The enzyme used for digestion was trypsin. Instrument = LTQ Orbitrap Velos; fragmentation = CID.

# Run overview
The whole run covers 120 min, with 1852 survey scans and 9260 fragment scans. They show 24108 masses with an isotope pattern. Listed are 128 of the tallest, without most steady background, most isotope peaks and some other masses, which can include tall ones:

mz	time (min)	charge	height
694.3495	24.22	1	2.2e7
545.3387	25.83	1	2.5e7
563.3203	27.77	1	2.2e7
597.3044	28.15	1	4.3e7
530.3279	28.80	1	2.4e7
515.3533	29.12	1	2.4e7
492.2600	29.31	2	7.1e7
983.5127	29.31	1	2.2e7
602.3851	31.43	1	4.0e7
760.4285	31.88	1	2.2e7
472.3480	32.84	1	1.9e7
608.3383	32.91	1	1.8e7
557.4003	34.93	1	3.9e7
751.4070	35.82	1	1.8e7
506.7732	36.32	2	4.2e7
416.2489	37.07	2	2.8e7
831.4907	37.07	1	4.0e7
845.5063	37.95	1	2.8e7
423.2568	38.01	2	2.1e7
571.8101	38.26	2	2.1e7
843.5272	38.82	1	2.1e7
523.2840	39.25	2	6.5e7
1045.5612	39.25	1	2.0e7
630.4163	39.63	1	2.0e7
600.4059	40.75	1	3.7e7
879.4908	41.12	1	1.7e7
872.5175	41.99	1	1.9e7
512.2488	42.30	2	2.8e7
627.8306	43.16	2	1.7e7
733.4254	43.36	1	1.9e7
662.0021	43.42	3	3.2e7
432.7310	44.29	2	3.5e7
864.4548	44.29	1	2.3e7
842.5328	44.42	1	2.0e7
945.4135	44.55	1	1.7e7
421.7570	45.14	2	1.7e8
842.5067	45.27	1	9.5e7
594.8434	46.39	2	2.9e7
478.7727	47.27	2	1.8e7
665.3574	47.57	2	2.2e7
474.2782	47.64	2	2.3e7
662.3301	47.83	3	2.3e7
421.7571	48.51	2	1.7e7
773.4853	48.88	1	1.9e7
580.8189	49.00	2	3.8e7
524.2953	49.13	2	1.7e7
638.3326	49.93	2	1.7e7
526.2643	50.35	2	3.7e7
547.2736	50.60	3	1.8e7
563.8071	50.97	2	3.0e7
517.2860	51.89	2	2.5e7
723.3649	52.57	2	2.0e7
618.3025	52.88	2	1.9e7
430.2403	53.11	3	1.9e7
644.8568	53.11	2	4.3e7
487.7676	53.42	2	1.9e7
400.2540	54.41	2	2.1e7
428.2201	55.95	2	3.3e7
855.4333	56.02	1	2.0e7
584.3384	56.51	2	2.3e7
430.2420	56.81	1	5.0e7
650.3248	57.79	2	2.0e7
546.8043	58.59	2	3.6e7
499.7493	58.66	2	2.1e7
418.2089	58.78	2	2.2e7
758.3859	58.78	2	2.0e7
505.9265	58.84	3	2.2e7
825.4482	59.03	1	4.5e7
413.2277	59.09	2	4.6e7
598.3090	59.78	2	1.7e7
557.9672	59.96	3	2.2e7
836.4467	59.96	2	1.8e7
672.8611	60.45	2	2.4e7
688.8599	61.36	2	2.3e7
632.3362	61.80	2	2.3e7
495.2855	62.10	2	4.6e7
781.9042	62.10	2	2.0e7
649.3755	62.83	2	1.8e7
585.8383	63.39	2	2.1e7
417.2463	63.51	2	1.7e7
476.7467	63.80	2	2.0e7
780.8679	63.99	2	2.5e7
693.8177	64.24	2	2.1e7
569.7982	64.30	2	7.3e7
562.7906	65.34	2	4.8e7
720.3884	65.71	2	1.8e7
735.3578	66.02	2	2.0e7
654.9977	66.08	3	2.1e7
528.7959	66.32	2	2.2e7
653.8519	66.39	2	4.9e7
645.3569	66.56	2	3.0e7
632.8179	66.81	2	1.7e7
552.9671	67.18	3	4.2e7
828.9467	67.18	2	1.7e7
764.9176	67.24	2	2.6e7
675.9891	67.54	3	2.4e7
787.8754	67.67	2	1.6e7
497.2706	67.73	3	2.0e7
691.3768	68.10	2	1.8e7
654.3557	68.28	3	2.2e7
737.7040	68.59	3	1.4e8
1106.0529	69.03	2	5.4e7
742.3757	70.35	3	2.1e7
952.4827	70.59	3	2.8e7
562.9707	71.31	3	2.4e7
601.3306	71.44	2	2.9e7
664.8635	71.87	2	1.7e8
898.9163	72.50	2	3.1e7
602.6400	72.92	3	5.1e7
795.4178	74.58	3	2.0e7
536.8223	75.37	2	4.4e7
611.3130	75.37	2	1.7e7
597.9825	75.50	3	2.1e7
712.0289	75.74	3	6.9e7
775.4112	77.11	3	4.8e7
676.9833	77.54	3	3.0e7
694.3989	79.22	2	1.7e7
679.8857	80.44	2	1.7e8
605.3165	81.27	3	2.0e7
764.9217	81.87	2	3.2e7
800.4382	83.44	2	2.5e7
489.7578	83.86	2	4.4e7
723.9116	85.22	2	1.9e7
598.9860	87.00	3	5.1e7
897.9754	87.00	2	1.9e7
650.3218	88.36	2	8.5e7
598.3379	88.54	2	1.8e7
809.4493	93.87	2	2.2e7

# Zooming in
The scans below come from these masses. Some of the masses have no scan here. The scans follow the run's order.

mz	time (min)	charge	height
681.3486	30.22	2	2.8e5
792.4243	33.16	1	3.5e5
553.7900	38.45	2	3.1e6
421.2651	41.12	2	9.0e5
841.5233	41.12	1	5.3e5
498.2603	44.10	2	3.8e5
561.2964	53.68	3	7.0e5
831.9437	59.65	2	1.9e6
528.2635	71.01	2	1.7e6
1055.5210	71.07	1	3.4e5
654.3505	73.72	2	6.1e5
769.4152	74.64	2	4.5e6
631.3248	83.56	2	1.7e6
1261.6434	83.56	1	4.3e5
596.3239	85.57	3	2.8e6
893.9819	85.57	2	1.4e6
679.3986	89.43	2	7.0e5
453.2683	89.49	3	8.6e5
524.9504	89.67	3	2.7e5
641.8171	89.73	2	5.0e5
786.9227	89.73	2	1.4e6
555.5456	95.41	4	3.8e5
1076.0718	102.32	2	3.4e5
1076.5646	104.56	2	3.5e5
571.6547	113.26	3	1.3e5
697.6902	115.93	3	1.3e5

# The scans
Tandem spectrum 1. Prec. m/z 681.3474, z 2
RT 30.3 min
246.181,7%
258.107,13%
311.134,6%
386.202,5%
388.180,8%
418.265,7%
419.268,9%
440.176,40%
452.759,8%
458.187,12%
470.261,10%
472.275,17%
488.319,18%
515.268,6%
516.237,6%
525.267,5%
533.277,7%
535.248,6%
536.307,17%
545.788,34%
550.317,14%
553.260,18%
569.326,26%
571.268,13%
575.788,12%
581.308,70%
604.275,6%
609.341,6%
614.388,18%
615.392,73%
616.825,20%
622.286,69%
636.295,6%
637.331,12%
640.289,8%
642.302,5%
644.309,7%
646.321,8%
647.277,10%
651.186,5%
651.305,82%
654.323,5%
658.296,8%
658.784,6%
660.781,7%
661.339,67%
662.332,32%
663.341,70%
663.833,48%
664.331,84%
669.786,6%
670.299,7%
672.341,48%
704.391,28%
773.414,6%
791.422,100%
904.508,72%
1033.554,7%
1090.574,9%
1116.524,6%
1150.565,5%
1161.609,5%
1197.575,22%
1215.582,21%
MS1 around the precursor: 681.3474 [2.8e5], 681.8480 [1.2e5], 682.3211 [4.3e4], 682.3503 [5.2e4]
Proposed peptides:
1. EAAGEISSENKVK - 0.99
Interpreted peaks:
246.181,y2
258.107,int. AGE
311.134,b4-H2O
440.176,b5-H2O
452.759,y8++
458.187,b5
488.319,y4
545.788,y10++
553.260,b6-H2O
571.268,b6
581.308,y11++
616.825,y12++
640.289,b7-H2O
658.296,b7
672.341,prec-H2O++
704.391,y6
773.414,y7-H2O
791.422,y7
904.508,y8
1033.554,y9
1090.574,y10
1116.524,b11
1161.609,y11
1197.575,b12-H2O
1215.582,b12

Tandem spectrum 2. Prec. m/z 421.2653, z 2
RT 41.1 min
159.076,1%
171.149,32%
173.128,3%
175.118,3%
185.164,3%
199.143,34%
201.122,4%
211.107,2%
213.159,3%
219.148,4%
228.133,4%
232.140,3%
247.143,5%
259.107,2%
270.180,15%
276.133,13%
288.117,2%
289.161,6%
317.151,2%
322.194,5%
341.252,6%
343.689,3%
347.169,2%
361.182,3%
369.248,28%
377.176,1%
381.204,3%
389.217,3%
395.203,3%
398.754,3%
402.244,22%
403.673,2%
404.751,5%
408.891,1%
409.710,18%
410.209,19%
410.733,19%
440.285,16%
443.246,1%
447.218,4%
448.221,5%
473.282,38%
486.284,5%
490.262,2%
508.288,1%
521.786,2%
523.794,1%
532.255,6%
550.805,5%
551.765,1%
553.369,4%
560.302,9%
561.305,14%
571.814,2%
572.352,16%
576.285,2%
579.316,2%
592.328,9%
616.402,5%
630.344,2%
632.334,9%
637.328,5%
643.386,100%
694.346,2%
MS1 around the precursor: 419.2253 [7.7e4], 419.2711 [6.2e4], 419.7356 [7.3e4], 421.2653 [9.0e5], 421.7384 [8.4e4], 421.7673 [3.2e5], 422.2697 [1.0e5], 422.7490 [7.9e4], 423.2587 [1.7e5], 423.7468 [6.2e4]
Proposed peptides:
1. VVAVAINR - 0.99
Interpreted peaks:
171.149,a2
175.118,y1
199.143,b2
228.133,int. IN
270.180,b3
289.161,y2
322.194,y6++
341.252,a4
369.248,b4
402.244,y3
440.285,b5
473.282,y4
553.369,b6
572.352,y5
643.386,y6

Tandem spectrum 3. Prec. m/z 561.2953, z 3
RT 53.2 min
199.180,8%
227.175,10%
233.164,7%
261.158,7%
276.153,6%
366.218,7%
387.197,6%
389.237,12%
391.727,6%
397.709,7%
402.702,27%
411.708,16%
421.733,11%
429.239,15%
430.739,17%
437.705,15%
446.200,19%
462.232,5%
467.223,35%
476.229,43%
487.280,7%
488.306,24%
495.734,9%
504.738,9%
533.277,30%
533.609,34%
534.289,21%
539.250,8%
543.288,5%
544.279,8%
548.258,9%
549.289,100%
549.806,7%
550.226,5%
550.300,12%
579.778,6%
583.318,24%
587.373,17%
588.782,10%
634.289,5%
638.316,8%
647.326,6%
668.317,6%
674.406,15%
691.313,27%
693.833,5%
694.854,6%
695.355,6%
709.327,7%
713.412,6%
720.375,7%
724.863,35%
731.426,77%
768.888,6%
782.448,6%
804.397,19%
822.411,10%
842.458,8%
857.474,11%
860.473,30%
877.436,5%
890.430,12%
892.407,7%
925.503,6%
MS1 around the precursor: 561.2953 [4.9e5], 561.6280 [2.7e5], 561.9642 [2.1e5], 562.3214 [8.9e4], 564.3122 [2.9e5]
Proposed peptides:
1. Q[Deamidated]ISHNAGLEGSVVLQ[Deamidated]K - 0.95
Interpreted peaks:
276.153,y2
366.218,y7++
389.237,y3
402.702,b8-H2O++
411.708,b8++
421.733,y8-H2O++
430.739,y8++
467.223,b4
476.229,b9++
487.280,y9++
488.306,y4
495.734,b10-H2O++
504.738,b10++
539.250,b11-H2O++
548.258,b11++
587.373,y5
588.782,b12-H2O++
634.289,b6-H2O
638.316,b13-H2O++
647.326,b13++
674.406,y6
691.313,b7-H2O
694.854,b14-H2O++
695.355,b14-NH3++
709.327,b7
713.412,y7-H2O
720.375,y14++
731.426,y7
804.397,b8-H2O
822.411,b8
842.458,y8-H2O
860.473,y8

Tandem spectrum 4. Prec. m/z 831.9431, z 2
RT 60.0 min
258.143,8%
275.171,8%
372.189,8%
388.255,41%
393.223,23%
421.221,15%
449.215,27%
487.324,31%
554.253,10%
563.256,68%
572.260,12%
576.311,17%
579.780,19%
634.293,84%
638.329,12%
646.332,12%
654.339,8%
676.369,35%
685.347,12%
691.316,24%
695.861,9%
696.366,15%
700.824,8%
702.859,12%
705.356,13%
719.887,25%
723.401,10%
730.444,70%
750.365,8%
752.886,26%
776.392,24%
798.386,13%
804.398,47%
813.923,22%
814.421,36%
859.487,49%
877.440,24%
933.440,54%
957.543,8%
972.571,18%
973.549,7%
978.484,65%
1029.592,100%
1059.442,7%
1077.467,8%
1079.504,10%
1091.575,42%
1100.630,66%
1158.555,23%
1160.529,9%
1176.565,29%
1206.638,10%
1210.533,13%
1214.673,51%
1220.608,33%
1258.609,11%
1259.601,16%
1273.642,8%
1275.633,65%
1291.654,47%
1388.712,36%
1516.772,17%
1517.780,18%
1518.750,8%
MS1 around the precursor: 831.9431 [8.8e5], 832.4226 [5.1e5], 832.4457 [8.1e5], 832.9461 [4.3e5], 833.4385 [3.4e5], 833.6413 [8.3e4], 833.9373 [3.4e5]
Proposed peptides:
1. [Gln->pyro-Glu]-QISHNAGLEGSVVLQK - 0.99
Interpreted peaks:
258.143,y2-NH3
275.171,y2
388.255,y3
421.221,a4
449.215,b4
487.324,y4
563.256,b5
579.780,b12-H2O++
634.293,b6
676.369,y13++
691.316,b7
719.887,y14++
730.444,y7
804.398,b8
859.487,y8
933.440,b9
972.571,y9
1029.592,y10
1100.630,y11
1158.555,b12-H2O
1176.565,b12
1214.673,y12
1258.609,b13-NH3
1275.633,b13
1388.712,b14
1516.772,b15
1517.780,b15 isotope

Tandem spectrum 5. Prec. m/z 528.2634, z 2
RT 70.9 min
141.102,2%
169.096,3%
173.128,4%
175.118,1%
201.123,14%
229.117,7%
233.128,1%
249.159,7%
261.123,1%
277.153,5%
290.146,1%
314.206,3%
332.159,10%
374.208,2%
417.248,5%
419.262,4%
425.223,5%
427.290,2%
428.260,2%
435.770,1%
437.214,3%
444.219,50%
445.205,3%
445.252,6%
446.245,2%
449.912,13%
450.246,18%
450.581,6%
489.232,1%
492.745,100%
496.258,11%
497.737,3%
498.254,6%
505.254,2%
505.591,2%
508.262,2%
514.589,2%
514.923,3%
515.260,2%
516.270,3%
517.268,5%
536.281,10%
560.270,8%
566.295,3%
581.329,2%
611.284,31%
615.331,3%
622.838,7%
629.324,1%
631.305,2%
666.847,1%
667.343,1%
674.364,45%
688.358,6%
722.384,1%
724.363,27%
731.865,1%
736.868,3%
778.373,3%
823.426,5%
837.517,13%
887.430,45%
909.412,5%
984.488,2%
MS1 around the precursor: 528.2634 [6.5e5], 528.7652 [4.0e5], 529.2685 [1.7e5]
Proposed peptides:
1. APYLDAFMK - 0.99
Interpreted peaks:
141.102,a2
169.096,b2
201.123,int. LD-CO
229.117,int. LD
249.159,int. YL-CO
261.123,y2-NH3
277.153,int. YL
332.159,b3
374.208,int. PYL
425.223,y3
444.219,y7++
489.232,int. PYLD
492.745,y8++
496.258,y4
560.270,b5
611.284,y5
631.305,b6
724.363,y6
778.373,b7
887.430,y7
909.412,b8
984.488,y8

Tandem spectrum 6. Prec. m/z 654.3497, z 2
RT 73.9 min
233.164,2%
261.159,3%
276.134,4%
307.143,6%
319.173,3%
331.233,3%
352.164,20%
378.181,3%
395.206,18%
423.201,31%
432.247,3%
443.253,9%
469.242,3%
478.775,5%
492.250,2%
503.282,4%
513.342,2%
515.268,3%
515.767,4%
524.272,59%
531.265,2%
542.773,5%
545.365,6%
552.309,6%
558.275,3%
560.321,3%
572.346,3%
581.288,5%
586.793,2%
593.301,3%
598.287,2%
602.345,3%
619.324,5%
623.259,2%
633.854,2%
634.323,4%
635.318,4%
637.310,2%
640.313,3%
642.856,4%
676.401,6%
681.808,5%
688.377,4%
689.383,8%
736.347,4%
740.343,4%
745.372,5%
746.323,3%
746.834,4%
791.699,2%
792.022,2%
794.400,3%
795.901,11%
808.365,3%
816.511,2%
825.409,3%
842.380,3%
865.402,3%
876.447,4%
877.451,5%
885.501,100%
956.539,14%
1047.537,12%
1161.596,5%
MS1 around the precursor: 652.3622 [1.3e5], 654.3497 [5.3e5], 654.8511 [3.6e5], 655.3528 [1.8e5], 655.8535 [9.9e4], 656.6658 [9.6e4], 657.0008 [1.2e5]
Proposed peptides:
1. FGFAPVSVADAVK - 0.99
Interpreted peaks:
276.134,int. GFA
352.164,b3
395.206,a4
423.201,b4
432.247,y4
443.253,y9++
478.775,y10++
503.282,y5
552.309,y11++
602.345,y6
619.324,b6
689.383,y7
876.447,b9
885.501,y9
956.539,y10
1161.596,b12

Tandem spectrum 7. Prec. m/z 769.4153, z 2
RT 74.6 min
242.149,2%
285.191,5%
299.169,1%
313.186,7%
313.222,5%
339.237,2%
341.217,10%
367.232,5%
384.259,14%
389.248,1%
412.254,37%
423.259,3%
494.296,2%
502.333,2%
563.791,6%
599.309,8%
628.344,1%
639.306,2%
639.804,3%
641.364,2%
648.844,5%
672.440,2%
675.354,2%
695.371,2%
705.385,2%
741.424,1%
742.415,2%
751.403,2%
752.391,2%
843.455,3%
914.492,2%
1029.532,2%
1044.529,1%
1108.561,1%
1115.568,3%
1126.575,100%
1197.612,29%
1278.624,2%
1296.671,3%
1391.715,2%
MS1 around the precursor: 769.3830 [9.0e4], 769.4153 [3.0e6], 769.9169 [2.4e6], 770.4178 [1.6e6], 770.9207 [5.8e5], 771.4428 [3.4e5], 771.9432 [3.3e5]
Proposed peptides:
1. AGLVAPDATTFAYIK - 0.99
Interpreted peaks:
242.149,b3
313.222,a4
341.217,b4
384.259,a5
412.254,b5
423.259,y3
494.296,y4
563.791,y10++
599.309,y11++
641.364,y5
648.844,y12++
695.371,b8
705.385,y13++
742.415,y6
843.455,y7
914.492,y8
1044.529,b11
1108.561,y10-H2O
1115.568,b12
1126.575,y10
1197.612,y11
1278.624,b13
1296.671,y12
1391.715,b14

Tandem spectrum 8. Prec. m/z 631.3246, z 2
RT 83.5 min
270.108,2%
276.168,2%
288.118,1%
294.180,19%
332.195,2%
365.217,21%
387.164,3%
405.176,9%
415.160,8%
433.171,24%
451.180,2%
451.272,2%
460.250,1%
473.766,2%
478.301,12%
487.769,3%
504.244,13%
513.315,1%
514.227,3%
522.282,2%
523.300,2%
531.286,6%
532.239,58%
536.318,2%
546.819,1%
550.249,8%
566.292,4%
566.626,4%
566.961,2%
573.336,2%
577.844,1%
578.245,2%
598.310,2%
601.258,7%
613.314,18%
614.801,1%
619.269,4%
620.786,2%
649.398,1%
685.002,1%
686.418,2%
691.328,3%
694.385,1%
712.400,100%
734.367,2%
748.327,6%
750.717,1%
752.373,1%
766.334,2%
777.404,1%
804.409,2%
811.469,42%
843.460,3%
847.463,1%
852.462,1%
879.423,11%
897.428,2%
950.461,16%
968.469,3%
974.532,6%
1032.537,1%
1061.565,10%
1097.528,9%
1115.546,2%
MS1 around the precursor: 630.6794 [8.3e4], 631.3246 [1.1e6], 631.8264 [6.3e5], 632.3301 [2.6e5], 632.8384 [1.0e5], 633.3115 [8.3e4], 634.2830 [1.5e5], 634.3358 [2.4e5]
Proposed peptides:
1. EASYVSFLAFK - 0.99
Interpreted peaks:
270.108,b3-H2O
276.168,y2-H2O
288.118,b3
294.180,y2
332.195,int. FLA
365.217,y3
433.171,b4-H2O
451.180,b4
478.301,y4
487.769,y8++
522.282,y9-H2O++
531.286,y9++
532.239,b5-H2O
550.249,b5
619.269,b6-H2O
694.385,y6-H2O
712.400,y6
766.334,b7-H2O
811.469,y7
879.423,b8-H2O
897.428,b8
950.461,b9-H2O
968.469,b9
974.532,y8
1061.565,y9
1097.528,b10-H2O
1115.546,b10

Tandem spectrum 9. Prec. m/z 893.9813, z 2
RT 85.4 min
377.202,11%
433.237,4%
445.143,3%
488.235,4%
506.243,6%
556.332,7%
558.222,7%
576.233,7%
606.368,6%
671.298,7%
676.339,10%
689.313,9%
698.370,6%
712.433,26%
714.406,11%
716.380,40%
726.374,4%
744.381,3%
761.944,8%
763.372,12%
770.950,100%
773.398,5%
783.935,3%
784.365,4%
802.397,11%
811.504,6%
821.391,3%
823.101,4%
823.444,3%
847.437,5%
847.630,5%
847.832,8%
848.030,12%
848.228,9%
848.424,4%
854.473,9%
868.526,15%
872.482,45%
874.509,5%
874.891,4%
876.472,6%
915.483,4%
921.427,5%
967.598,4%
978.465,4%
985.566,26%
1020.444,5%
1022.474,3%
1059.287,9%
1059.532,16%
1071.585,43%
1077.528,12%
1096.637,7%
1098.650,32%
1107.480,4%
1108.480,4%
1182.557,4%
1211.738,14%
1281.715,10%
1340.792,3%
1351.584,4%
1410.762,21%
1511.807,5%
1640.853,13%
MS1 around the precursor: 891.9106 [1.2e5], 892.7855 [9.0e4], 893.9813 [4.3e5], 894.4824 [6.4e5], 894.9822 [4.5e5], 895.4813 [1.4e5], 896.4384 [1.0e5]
Proposed peptides:
1. MDLSEILIRPIQ[Deamidated]TEK - 0.99
Interpreted peaks:
377.202,y3
488.235,y4-H2O
506.243,y4
558.222,b5-H2O
576.233,b5
606.368,y10++
689.313,b6
698.370,y6-H2O
714.406,y12++
716.380,y6
761.944,y13-H2O++
770.950,y13++
802.397,b7
854.473,y7-H2O
872.482,y7
915.483,b8
985.566,y8
1071.585,b9
1098.650,y9
1211.738,y10
1281.715,b11
1410.762,b12
1511.807,b13
1640.853,b14

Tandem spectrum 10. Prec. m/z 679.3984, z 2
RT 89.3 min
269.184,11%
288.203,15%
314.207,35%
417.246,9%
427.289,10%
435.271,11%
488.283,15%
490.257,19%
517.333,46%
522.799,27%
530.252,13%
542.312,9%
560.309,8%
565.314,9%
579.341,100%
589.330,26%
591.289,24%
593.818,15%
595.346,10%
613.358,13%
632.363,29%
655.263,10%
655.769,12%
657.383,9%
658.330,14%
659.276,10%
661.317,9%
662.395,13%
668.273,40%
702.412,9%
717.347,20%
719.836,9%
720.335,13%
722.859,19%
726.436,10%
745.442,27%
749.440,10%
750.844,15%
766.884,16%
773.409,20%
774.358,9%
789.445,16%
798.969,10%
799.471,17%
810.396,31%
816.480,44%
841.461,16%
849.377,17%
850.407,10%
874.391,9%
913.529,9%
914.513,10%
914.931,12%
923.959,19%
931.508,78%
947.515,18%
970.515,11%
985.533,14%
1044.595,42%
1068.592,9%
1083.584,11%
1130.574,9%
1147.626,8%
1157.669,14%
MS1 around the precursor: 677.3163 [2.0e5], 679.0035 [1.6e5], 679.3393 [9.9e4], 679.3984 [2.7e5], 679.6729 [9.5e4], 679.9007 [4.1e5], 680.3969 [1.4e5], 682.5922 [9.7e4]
Proposed peptides:
1. SLLLDAIDELKK - 0.99
Interpreted peaks:
314.207,b3
427.289,b4
517.333,y4
522.799,y9++
542.312,b5
579.341,y10++
595.346,b6-H2O
613.358,b6
632.363,y5
726.436,b7
745.442,y6
816.480,y7
841.461,b8
931.508,y8
970.515,b9
1044.595,y9
1083.584,b10
1157.669,y10

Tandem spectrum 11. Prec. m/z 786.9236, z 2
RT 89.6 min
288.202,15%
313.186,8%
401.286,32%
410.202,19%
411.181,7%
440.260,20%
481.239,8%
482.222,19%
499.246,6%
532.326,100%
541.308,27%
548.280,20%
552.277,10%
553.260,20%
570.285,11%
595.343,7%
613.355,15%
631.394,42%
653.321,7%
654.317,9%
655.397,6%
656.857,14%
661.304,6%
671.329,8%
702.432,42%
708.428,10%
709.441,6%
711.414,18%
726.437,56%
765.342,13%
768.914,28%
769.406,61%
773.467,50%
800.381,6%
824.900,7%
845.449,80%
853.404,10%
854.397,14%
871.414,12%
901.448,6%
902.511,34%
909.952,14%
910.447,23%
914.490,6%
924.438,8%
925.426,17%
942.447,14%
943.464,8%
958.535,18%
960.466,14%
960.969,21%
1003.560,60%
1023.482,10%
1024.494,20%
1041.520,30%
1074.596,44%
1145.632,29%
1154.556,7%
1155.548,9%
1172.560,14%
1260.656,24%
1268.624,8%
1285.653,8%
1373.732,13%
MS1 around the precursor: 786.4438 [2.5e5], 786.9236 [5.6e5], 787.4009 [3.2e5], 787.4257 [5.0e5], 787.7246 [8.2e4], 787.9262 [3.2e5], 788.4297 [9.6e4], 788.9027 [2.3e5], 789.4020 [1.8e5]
Proposed peptides:
1. QAIDAATEAAVMILR - 0.99
Interpreted peaks:
288.202,y2
313.186,b3
401.286,y3
410.202,b4-H2O
481.239,b5-H2O
482.222,b5-NH3
499.246,b5
532.326,y4
552.277,b6-H2O
553.260,b6-NH3
570.285,b6
631.394,y5
653.321,b7-H2O
671.329,b7
702.432,y6
773.467,y7
800.381,b8
853.404,b9-H2O
871.414,b9
902.511,y8
924.438,b10-H2O
925.426,b10-NH3
942.447,b10
1003.560,y9
1024.494,b11-NH3
1041.520,b11
1074.596,y10
1145.632,y11
1154.556,b12-H2O
1172.560,b12
1260.656,y12
1268.624,b13-NH3
1285.653,b13
1373.732,y13

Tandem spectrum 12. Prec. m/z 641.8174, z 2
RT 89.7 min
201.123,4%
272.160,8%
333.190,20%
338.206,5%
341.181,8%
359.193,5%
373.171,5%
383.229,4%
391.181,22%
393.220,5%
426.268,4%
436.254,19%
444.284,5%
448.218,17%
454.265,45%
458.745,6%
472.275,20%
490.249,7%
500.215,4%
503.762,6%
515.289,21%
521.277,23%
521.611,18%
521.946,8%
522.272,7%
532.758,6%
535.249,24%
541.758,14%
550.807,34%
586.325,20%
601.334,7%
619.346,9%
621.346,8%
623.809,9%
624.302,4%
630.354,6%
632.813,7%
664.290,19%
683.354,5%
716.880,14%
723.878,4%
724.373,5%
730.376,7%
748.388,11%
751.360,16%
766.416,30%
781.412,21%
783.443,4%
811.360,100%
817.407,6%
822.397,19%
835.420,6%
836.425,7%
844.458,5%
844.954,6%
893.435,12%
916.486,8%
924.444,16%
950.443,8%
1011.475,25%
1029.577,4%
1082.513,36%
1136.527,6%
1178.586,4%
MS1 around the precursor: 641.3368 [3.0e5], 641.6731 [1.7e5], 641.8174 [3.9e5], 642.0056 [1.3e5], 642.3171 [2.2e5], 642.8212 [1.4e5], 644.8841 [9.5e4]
Proposed peptides:
1. SLASIFESDWK - 0.99
Interpreted peaks:
201.123,b2
272.160,b3
333.190,y2
341.181,b4-H2O
359.193,b4
448.218,y3
454.265,b5-H2O
472.275,b5
532.758,y9-H2O++
535.249,y4
541.758,y9++
601.334,b6-H2O
619.346,b6
632.813,prec-H2O++
664.290,y5
730.376,b7-H2O
748.388,b7
811.360,y6
817.407,b8-H2O
835.420,b8
924.444,y7
950.443,b9
1011.475,y8
1082.513,y9
1136.527,b10

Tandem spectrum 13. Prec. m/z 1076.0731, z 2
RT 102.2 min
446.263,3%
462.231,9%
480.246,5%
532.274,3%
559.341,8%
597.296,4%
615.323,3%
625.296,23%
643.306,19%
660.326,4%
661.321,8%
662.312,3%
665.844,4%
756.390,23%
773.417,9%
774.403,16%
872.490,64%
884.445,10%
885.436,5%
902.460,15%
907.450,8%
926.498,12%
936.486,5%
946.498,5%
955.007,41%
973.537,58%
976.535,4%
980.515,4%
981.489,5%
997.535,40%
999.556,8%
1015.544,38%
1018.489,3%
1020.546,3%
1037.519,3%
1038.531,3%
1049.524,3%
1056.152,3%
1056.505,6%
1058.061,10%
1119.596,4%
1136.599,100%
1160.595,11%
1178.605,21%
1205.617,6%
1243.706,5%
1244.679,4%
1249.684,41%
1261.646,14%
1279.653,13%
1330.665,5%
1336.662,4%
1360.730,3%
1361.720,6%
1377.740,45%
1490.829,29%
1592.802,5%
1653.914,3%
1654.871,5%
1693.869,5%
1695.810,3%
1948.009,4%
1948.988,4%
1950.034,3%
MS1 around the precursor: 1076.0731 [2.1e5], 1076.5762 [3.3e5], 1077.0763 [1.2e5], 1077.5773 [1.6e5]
Proposed peptides:
1. EIGPTYLQIYTPCILEIGK - 0.99
Interpreted peaks:
446.263,y4
480.246,b5-H2O
559.341,y5
643.306,b6-H2O
661.321,b6
756.390,b7-H2O
774.403,b7
872.490,y8
884.445,b8-H2O
885.436,b8-NH3
902.460,b8
926.498,y16++
946.498,y17-NH3++
955.007,y17++
973.537,y9
997.535,b9-H2O
1015.544,b9
1136.599,y10
1160.595,b10-H2O
1178.605,b10
1249.684,y11
1261.646,b11-H2O
1279.653,b11
1377.740,y12
1490.829,y13
1592.802,b14
1948.009,b17

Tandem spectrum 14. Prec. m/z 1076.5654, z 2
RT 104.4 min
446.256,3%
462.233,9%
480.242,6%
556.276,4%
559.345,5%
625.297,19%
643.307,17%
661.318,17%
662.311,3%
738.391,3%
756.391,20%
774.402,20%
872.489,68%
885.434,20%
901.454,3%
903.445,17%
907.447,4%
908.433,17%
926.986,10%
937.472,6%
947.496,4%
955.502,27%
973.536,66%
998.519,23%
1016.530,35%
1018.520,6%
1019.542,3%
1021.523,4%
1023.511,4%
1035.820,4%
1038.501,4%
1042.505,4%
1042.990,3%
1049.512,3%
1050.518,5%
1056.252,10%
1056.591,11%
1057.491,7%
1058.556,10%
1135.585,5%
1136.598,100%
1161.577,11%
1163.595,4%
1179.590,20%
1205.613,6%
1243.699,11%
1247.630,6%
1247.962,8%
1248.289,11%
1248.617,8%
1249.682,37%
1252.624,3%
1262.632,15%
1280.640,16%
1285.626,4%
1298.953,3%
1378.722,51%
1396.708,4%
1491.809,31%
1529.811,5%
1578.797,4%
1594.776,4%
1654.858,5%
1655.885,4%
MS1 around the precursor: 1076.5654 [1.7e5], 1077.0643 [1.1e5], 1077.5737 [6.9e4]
Relative to scan 13, this peptide measures about 0.98 Da heavier. Recurring here: scan 13's b6, b7, y4, y5, y8, y9, y10 and y11. Shifted by that mass: scan 13's b8 to 903.445, b9 to 1016.530, b10 to 1179.590, b11 to 1280.640, y12 to 1378.722.
Proposed peptides:
1. EIGPTYLQ[Deamidated]IYTPCILEIGK - 0.99
Interpreted peaks:
446.256,y4
480.242,b5-H2O
556.276,int. PCILE
559.345,y5
643.307,b6-H2O
661.318,b6
756.391,b7-H2O
774.402,b7
872.489,y8
885.434,b8-H2O
903.445,b8
926.986,y16++
955.502,y17++
973.536,y9
998.519,b9-H2O
1016.530,b9
1136.598,y10
1161.577,b10-H2O
1179.590,b10
1249.682,y11
1262.632,b11-H2O
1280.640,b11
1378.722,y12
1491.809,y13
1654.858,y14

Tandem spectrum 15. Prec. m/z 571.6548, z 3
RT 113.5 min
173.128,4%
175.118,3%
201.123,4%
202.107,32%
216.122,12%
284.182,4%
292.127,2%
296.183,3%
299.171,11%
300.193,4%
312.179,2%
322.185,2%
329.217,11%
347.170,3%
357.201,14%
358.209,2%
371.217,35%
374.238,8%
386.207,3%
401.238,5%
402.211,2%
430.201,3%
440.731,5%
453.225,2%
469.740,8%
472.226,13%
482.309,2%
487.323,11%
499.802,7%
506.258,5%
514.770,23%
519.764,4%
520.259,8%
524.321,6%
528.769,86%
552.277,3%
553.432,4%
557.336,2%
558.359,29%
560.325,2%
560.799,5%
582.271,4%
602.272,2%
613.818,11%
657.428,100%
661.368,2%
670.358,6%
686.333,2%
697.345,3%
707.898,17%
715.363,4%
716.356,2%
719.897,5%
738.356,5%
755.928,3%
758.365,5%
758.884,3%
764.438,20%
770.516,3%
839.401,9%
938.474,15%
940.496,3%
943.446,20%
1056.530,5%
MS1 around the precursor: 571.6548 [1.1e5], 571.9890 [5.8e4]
Proposed peptides:
1. NALSDTINNIVAIVQK - 0.99
Interpreted peaks:
299.171,b3
329.217,y6++
358.209,a4
374.238,y3
386.207,b4
487.323,y4
499.802,y9++
558.359,y5
602.272,b6
657.428,y6
697.345,b7-H2O
707.898,y13++
715.363,b7
755.928,y14-NH3++
764.438,y14++
770.516,y7
943.446,b9
1056.530,b10

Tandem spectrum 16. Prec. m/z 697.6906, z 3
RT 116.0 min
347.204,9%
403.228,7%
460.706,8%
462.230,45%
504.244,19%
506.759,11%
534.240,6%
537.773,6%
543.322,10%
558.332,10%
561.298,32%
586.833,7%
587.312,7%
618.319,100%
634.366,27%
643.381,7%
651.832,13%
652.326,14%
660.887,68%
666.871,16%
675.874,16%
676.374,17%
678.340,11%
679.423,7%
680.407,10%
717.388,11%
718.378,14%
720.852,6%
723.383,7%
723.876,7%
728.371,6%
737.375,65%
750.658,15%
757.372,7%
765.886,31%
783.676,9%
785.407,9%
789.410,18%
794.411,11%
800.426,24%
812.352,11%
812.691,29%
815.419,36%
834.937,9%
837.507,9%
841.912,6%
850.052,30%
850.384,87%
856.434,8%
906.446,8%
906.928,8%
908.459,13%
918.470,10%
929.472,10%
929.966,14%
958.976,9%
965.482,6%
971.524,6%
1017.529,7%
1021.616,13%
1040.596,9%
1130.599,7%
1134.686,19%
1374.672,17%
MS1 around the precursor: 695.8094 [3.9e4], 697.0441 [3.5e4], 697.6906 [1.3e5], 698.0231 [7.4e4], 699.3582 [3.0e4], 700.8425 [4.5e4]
Proposed peptides:
1. AGEFVTLAEVLDEVGVDATR - 0.99
Interpreted peaks:
347.204,y3
462.230,y4
504.244,b5
537.773,y10++
561.298,y5
587.312,y11++
618.319,y6
651.832,y12++
678.340,y13-H2O++
717.388,y7
718.378,b7
785.407,y15-H2O++
789.410,b8
794.411,y15++
834.937,y16-H2O++
918.470,b9
1017.529,b10
1130.599,b11
1374.672,b13

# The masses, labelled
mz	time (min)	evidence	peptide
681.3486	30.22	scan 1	EAAGEISSENKVK
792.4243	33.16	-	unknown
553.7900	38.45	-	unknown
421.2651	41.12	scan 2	VVAVAINR
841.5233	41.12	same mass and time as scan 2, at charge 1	VVAVAINR
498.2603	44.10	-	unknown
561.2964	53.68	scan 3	Q[Deamidated]ISHNAGLEGSVVLQ[Deamidated]K
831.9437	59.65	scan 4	[Gln->pyro-Glu]-QISHNAGLEGSVVLQK
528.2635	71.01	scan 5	APYLDAFMK
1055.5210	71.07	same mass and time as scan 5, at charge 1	APYLDAFMK
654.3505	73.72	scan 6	FGFAPVSVADAVK
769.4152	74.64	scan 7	AGLVAPDATTFAYIK
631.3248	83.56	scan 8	EASYVSFLAFK
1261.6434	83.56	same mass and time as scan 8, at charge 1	EASYVSFLAFK
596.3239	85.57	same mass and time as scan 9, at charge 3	MDLSEILIRPIQ[Deamidated]TEK
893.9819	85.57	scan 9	MDLSEILIRPIQ[Deamidated]TEK
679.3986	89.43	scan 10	SLLLDAIDELKK
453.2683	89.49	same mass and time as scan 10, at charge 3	SLLLDAIDELKK
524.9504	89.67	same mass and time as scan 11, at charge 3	QAIDAATEAAVMILR
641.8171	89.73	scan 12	SLASIFESDWK
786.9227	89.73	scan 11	QAIDAATEAAVMILR
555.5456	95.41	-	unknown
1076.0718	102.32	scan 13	EIGPTYLQIYTPCILEIGK
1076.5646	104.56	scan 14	EIGPTYLQ[Deamidated]IYTPCILEIGK
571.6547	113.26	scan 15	NALSDTINNIVAIVQK
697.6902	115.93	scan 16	AGEFVTLAEVLDEVGVDATR